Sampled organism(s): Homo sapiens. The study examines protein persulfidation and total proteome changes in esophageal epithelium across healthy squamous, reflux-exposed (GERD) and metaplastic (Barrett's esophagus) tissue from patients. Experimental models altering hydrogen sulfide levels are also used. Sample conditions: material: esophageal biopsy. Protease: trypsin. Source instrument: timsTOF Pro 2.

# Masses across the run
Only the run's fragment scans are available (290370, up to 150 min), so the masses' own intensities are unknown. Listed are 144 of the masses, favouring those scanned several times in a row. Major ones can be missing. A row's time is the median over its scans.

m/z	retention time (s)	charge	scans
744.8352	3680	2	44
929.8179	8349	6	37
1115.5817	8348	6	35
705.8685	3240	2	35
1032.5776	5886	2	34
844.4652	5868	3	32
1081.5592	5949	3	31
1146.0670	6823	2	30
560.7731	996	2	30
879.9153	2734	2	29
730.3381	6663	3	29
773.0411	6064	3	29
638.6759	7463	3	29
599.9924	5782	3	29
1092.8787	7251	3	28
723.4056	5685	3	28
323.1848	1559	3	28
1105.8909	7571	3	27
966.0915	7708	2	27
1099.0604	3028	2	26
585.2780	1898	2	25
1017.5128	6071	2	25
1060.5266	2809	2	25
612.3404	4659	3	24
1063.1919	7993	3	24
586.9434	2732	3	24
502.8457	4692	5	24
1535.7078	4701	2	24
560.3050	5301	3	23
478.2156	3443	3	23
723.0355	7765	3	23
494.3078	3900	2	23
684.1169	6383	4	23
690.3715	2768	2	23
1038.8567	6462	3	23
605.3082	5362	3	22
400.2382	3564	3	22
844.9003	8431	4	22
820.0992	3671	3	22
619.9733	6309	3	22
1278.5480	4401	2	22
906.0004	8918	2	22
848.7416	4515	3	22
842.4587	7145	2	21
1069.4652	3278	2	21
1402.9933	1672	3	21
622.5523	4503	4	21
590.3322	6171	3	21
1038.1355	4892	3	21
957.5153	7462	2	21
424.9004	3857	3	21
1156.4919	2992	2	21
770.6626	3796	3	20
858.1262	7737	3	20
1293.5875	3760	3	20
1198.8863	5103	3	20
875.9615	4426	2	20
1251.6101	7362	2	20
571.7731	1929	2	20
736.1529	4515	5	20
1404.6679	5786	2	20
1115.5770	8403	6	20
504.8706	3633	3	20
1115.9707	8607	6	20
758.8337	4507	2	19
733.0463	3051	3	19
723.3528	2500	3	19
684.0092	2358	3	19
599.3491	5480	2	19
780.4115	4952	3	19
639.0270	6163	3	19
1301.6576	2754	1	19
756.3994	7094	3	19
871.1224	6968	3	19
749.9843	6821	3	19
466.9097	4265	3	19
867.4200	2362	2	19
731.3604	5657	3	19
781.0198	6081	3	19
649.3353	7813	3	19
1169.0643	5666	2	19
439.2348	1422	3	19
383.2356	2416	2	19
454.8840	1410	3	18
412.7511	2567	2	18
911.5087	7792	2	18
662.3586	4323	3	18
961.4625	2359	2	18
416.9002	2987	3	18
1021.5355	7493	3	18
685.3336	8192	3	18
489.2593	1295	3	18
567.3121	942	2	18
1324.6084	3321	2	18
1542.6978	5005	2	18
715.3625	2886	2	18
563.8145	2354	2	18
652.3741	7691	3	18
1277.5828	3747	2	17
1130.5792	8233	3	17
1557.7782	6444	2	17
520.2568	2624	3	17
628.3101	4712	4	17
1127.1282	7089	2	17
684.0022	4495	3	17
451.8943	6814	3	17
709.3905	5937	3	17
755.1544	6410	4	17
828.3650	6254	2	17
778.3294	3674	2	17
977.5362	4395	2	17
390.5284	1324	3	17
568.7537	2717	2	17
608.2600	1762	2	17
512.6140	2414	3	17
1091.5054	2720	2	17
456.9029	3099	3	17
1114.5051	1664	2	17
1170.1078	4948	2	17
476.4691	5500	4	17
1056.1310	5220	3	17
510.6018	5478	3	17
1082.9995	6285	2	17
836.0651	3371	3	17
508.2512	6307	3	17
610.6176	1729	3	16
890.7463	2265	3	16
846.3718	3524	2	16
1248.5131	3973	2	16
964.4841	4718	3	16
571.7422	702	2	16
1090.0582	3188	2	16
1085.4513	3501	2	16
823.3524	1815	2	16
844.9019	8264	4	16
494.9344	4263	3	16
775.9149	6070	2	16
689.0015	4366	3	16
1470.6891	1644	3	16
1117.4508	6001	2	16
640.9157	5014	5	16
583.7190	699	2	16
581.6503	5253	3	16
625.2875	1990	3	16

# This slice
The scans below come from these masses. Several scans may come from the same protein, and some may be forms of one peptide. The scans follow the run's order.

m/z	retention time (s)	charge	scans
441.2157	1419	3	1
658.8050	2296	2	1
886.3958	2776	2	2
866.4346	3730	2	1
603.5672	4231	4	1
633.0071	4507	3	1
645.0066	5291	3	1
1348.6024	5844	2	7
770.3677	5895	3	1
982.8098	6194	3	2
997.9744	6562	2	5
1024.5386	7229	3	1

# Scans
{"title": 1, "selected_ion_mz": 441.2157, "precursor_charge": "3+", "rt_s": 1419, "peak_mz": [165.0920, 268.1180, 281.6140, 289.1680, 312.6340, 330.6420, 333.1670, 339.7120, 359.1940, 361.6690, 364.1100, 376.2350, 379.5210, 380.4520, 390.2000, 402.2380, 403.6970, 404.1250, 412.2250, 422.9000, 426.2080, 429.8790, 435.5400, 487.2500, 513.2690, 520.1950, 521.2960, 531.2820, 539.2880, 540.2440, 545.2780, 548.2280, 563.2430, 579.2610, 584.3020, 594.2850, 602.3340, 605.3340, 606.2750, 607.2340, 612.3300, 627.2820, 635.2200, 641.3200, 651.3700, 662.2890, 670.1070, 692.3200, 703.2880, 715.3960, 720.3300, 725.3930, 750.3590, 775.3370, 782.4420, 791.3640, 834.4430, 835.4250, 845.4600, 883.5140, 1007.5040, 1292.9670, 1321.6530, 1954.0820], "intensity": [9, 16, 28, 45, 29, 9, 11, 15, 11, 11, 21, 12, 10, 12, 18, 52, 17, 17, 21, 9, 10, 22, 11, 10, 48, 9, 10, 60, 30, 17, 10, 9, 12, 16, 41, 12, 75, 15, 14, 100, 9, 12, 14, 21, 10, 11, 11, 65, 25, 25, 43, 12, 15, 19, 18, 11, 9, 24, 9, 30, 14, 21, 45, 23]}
Identified fragments: -
Peptide matches: none found

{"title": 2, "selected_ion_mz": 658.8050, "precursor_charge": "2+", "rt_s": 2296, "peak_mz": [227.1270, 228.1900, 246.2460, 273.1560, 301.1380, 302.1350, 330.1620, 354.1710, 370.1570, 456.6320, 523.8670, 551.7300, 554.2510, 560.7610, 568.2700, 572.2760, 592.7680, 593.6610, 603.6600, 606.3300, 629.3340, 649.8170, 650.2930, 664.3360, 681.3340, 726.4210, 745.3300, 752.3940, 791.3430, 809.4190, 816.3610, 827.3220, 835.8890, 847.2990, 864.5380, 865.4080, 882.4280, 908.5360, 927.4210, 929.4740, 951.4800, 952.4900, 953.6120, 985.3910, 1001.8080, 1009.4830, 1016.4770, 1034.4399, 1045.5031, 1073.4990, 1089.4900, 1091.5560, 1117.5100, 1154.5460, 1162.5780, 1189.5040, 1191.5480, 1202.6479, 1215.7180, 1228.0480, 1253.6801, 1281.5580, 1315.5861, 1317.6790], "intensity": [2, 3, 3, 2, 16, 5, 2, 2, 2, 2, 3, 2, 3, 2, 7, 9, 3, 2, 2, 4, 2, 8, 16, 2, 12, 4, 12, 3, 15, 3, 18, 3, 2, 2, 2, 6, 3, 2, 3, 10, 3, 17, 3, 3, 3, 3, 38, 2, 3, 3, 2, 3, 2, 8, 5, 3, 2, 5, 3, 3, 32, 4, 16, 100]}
Identified fragments: 745.3300 = y5, 1016.4770 = y8, 572.2760 = b5, 816.3610 = b7, 681.3340 = y5-CH4SO, 952.4900 = y8-CH4SO, 568.2700 = y9-H2O²⁺, 370.1570 = b3-H2O, 650.2930 = parent-NH3²⁺
Peptide matches:
1. YHSLAPM(+15.99)YYR [0.90]
From: Ras-related protein Rab-5A (RAB5A, P20339) (or a close relative)

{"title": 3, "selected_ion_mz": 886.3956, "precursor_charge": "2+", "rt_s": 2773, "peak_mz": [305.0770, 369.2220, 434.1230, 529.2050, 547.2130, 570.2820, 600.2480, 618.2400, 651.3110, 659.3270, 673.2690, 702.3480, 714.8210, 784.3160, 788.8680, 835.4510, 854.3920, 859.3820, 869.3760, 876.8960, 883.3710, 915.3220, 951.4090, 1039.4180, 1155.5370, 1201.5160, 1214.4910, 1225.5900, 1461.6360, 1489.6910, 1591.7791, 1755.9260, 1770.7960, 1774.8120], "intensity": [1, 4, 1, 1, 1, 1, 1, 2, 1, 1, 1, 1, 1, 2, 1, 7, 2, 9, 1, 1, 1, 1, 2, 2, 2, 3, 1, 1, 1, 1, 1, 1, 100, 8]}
Identified fragments: 369.2220 = y3, 1225.5900 = y15, 305.0770 = b2, 434.1230 = b3, 547.2130 = b4, 618.2400 = b5, 529.2050 = b4-H2O, 1039.4180 = b12-H2O, 854.3920 = parent-CH4SO²⁺
Peptide matches:
1. (+42.01)-M(+15.99)DELAGGGGGGPGM(+15.99)AAPPR [0.90]
From: Striatin-3 (STRN3, Q13033)

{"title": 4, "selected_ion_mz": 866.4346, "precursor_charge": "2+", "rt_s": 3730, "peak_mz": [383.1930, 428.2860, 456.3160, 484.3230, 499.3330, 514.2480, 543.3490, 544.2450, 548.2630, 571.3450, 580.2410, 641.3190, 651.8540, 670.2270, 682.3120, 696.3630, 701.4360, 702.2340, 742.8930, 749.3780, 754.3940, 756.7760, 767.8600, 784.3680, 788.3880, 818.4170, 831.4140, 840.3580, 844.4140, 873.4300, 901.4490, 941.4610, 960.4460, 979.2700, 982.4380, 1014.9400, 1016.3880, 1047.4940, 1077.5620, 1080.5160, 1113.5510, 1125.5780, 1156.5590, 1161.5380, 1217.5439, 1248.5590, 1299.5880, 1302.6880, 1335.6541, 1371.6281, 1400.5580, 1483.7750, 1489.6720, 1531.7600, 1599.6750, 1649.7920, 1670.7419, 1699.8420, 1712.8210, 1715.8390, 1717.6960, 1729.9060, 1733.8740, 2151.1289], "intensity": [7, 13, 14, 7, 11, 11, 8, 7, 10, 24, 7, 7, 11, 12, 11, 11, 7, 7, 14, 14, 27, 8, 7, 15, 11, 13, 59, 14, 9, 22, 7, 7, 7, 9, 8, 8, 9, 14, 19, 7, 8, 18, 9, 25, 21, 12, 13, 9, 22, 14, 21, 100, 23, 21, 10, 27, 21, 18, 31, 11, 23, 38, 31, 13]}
Identified fragments: 831.4140 = y8, 960.4460 = y9, 1047.4940 = y10, 1161.5380 = y11, 1248.5590 = y12, 1531.7600 = y15, 571.3450 = b6, 901.4490 = b9, 543.3490 = a6
Peptide matches:
1. SLLGLSNSEPNGSVETK [0.90]
From: Striatin-3 (STRN3, Q13033)

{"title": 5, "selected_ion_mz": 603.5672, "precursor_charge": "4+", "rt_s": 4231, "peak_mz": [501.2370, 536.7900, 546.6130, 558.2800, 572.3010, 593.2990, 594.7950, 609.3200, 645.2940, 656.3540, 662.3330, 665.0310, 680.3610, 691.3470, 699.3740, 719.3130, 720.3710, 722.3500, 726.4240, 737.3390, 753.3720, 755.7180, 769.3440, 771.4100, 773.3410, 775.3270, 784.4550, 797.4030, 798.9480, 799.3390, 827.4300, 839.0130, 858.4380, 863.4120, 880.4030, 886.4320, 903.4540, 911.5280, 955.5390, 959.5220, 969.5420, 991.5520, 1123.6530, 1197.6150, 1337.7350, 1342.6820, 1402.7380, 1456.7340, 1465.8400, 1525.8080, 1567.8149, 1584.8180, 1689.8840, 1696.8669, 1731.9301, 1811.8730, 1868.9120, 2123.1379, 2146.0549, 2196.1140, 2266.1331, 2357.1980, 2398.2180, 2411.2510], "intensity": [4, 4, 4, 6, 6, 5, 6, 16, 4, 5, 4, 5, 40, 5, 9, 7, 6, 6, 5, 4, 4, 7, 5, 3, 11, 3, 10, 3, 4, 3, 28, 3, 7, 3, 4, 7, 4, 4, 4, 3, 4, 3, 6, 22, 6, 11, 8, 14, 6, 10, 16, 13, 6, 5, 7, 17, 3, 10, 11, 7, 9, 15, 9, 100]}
Identified fragments: 609.3200 = y5, 680.3610 = y6, 827.4300 = y7, 558.2800 = b9²⁺, 1342.6820 = b11, 1456.7340 = b12, 1584.8180 = b13, 755.7180 = b19³⁺, 2411.2510 = parent
Peptide matches:
1. TQEREQIMVLNNKFASFIDK [0.90]
From: Keratin, type II cytoskeletal 1b (KRT77, Q7Z794) (or a close relative), a common contaminant

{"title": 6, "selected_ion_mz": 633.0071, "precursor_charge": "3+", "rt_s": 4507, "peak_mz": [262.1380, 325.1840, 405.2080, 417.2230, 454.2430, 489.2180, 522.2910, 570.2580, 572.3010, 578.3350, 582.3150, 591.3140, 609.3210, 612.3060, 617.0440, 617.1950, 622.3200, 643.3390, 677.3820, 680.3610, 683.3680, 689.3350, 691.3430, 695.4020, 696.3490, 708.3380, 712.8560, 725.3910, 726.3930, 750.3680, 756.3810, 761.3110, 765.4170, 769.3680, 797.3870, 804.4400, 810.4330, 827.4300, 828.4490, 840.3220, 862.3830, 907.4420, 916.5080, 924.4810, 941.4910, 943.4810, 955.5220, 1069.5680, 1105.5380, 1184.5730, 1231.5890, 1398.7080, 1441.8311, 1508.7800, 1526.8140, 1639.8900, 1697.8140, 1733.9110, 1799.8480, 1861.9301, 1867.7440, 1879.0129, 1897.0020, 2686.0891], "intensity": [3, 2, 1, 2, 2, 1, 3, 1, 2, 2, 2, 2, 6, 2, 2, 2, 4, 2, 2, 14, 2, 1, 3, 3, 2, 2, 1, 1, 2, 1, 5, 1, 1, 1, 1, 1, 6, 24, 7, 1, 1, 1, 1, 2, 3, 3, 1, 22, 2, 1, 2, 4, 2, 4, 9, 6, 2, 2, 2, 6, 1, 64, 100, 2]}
Identified fragments: 262.1380 = y2, 522.2910 = y4, 609.3210 = y5, 680.3610 = y6, 827.4300 = y7, 955.5220 = y8, 1069.5680 = y9, 941.4910 = b8, 591.3140 = y5-H2O, 405.2080 = y7-H2O²⁺, 582.3150 = b5-H2O, 695.4020 = b6-H2O, 810.4330 = b7-NH3, 924.4810 = b8-NH3
Peptide matches:
1. EQIKTLNNKFASFIDK selected as M+1 [0.90]
From: Keratin, type II cytoskeletal 6A (KRT6A, P02538) (or a close relative), a common contaminant

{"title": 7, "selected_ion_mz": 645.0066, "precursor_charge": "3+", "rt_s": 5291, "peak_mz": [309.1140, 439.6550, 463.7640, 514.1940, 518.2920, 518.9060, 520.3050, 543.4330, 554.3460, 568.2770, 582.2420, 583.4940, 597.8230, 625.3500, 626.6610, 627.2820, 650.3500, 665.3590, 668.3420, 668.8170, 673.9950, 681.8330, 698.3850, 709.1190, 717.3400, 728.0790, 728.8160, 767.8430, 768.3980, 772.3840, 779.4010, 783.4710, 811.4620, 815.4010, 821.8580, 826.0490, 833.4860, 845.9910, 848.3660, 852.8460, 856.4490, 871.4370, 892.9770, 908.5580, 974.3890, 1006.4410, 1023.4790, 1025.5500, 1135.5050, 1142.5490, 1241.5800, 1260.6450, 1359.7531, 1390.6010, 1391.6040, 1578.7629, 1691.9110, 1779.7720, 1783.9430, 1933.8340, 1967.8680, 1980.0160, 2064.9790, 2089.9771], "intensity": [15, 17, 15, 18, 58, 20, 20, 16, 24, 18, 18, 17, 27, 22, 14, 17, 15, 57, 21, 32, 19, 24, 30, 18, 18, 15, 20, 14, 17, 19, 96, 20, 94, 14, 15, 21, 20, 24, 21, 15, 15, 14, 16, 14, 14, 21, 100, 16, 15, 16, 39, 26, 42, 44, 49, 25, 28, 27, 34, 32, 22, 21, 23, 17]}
Identified fragments: 518.2920 = y4, 665.3590 = y5, 779.4010 = y6, 1023.4790 = y8, 698.3850 = b6, 811.4620 = b7, 1025.5500 = b9, 1006.4410 = y8-NH3, 871.4370 = b15-NH3²⁺, 783.4710 = a7
Peptide matches:
1. NQIKVDLVDENFTELR [0.90]
From: Ubiquitin-conjugating enzyme E2 K (UBE2K, P61086)

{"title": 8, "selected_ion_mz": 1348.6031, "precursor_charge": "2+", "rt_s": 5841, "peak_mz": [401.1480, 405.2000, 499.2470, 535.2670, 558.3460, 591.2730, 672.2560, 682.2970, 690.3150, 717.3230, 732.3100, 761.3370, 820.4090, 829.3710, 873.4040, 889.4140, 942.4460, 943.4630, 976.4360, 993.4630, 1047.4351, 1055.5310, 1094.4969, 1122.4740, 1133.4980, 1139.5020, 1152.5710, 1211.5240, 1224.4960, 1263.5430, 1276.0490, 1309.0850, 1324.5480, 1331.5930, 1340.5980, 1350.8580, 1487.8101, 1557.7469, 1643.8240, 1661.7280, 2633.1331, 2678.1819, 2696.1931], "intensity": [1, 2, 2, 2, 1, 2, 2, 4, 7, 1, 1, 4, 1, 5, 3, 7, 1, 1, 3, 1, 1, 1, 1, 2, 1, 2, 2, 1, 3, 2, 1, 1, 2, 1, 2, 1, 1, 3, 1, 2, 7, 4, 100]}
Identified fragments: 535.2670 = y5, 682.2970 = y6, 829.3710 = y7, 942.4460 = y8, 1055.5310 = y9, 1263.5430 = y22²⁺, 690.3150 = b6, 761.3370 = b7, 889.4140 = b8, 976.4360 = b9, 1139.5020 = b10, 1122.4740 = b10-NH3, 2696.1931 = parent
Peptide matches:
1. AVDFQEAQSYADDNSLLFM(+15.99)ETSAK [0.90]
From: Ras-related protein Rab-5A (RAB5A, P20339)

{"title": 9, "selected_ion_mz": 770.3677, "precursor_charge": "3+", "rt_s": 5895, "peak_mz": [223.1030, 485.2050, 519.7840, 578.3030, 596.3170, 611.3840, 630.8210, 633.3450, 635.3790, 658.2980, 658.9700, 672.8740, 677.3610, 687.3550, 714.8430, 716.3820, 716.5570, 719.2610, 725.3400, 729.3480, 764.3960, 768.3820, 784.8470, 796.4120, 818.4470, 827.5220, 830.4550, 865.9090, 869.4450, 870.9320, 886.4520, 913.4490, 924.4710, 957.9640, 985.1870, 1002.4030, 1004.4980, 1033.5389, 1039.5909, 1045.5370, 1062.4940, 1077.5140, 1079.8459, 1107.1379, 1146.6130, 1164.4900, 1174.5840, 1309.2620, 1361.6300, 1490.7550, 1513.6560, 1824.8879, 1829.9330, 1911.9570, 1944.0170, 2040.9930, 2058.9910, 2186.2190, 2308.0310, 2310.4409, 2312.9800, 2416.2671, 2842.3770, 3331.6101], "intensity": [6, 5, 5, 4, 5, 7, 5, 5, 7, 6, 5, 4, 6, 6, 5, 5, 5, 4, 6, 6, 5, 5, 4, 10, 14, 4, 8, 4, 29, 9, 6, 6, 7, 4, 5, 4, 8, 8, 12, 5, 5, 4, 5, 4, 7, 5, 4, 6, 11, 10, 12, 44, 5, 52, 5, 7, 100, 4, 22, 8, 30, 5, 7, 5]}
Identified fragments: 818.4470 = y7, 1033.5389 = y9, 1146.6130 = y10, 869.4450 = y15²⁺, 1824.8879 = y16, 1911.9570 = y17, 2058.9910 = y18, 485.2050 = b4, 2040.9930 = y18-H2O
Peptide matches:
1. SYFSSFTDDIISQPM(+15.99)LKGEK [0.90]
From: Mitochondrial import receptor subunit TOM70 (TOMM70, O94826)

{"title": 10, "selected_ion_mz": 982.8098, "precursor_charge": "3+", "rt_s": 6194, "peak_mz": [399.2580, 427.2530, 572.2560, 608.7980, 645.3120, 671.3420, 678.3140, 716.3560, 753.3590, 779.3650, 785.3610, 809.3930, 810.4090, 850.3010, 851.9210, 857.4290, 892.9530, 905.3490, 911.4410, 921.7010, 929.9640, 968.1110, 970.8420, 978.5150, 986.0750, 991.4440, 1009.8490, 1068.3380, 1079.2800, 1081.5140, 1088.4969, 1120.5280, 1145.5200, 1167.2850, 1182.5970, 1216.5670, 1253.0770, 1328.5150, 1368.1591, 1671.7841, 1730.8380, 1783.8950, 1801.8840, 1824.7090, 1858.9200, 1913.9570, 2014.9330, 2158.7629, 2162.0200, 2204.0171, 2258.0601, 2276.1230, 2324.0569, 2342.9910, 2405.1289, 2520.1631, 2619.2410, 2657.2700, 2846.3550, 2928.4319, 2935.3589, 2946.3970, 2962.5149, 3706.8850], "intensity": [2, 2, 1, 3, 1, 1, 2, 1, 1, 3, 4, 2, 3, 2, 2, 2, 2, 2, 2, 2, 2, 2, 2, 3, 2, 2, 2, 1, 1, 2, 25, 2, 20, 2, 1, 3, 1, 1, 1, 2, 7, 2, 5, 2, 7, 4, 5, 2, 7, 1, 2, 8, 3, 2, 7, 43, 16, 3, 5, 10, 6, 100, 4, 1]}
Identified fragments: 678.3140 = y6, 779.3650 = y7, 991.4440 = y9, 1088.4969 = y10, 1145.5200 = y11, 1216.5670 = y12, 1671.7841 = y16, 892.9530 = y17²⁺, 1913.9570 = y18, 2162.0200 = y20, 1081.5140 = y20²⁺, 2276.1230 = y21, 2405.1289 = y22, 2520.1631 = y23, 2619.2410 = y24, 911.4410 = y25³⁺, 427.2530 = b4, 785.3610 = b7, 716.3560 = b12²⁺, 809.3930 = b14²⁺, 1730.8380 = b15, 1801.8840 = b16, 1858.9200 = b17, 929.9640 = b17²⁺, 2258.0601 = y21-H2O, 857.4290 = b15-NH3²⁺, 1783.8950 = b16-H2O, 399.2580 = a4, 2946.3970 = parent
Peptide matches:
1. VDLVDENFTELRGEIAGPPDTPYEGGR [0.99]
From: Ubiquitin-conjugating enzyme E2 K (UBE2K, P61086)

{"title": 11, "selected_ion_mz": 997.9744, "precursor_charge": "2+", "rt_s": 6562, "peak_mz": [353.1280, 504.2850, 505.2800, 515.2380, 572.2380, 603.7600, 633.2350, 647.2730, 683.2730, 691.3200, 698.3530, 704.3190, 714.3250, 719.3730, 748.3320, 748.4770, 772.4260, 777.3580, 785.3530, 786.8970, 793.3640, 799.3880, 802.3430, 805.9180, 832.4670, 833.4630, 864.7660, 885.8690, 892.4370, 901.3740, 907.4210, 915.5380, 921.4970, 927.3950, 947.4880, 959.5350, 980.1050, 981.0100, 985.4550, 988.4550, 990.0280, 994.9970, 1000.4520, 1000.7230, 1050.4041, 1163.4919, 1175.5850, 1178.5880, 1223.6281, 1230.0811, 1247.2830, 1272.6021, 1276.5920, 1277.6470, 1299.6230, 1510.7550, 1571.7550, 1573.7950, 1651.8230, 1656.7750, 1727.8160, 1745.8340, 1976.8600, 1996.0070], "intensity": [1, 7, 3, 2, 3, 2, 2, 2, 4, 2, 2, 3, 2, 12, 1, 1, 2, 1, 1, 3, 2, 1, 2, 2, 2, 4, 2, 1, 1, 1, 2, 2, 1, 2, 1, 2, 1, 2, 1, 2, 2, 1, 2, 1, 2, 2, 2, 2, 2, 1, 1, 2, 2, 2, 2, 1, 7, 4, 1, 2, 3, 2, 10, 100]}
Identified fragments: 504.2850 = y4, 719.3730 = y6, 832.4670 = y7, 1175.5850 = y10, 1510.7550 = y13, 799.3880 = y14²⁺, 572.2380 = b5, 1050.4041 = b9, 1163.4919 = b10, 1276.5920 = b11, 1727.8160 = y15-NH3, 802.3430 = b7-H2O
Peptide matches:
1. SYFSSFTDDIISQPM(+15.99)LK [0.99]
From: Mitochondrial import receptor subunit TOM70 (TOMM70, O94826)

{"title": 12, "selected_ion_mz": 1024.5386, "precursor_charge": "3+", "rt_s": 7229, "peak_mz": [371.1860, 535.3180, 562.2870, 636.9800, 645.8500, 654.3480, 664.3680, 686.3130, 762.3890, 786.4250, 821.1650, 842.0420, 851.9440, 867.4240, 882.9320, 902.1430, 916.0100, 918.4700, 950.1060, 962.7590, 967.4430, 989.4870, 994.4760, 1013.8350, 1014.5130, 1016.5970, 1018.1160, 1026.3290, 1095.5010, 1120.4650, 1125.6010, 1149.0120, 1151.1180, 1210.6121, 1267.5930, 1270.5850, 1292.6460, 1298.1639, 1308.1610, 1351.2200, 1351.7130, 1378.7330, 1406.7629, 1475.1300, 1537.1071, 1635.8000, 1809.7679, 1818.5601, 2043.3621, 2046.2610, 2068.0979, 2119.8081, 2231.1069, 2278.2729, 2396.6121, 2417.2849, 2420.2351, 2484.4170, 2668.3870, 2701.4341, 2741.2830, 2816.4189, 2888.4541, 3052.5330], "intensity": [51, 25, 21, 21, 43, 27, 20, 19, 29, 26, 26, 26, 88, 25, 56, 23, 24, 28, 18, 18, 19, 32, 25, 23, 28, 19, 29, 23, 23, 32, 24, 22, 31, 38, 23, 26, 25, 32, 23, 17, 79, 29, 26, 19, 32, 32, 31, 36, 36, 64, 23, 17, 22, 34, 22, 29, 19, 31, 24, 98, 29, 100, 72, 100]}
Identified fragments: 645.8500 = y11²⁺, 851.9440 = y15²⁺, 2701.4341 = y25, 1351.2200 = y25²⁺, 2816.4189 = y26, 371.1860 = b4, 654.3480 = b7, 1351.7130 = b14-H2O
Peptide matches:
1. LAADPSVVNLGQGFPDISPPTYVKEELSK [0.60]
From: Kynurenine--oxoglutarate transaminase 3 (KYAT3, Q6YP21), if the peptide is right

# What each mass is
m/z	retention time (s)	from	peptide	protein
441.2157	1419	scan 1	no label	-
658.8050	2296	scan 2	YHSLAPM(+15.99)YYR	RAB5A (or a close relative)
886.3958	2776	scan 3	(+42.01)-M(+15.99)DELAGGGGGGPGM(+15.99)AAPPR	STRN3
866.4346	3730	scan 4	SLLGLSNSEPNGSVETK	STRN3
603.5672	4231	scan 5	TQEREQIMVLNNKFASFIDK	KRT77 (or a close relative), a contaminant
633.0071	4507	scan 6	EQIKTLNNKFASFIDK selected as M+1	KRT6A (or a close relative), a contaminant
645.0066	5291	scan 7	NQIKVDLVDENFTELR	UBE2K
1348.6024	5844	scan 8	AVDFQEAQSYADDNSLLFM(+15.99)ETSAK	RAB5A
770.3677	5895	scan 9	SYFSSFTDDIISQPM(+15.99)LKGEK	TOMM70
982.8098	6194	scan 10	VDLVDENFTELRGEIAGPPDTPYEGGR	UBE2K
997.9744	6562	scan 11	SYFSSFTDDIISQPM(+15.99)LK	TOMM70
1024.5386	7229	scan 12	LAADPSVVNLGQGFPDISPPTYVKEELSK (uncertain)	KYAT3, if the peptide is right

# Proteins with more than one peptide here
- Scans 2 and 8: 2 peptides of Ras-related protein Rab-5A (RAB5A, P20339). These scans cover residues 82-91 and 142-165 of its 215 residues. 1 of the peptides could also come from a close relative.
- Scans 3 and 4: 2 peptides of Striatin-3 (STRN3, Q13033). These scans cover residues 1-19 and 202-218 of its 797 residues.
- Scans 7 and 10: 2 peptides of Ubiquitin-conjugating enzyme E2 K (UBE2K, P61086). These scans cover residues 25-55 of its 200 residues.
- Scans 9 and 11: 2 peptides of Mitochondrial import receptor subunit TOM70 (TOMM70, O94826). These scans cover residues 259-278 of its 608 residues.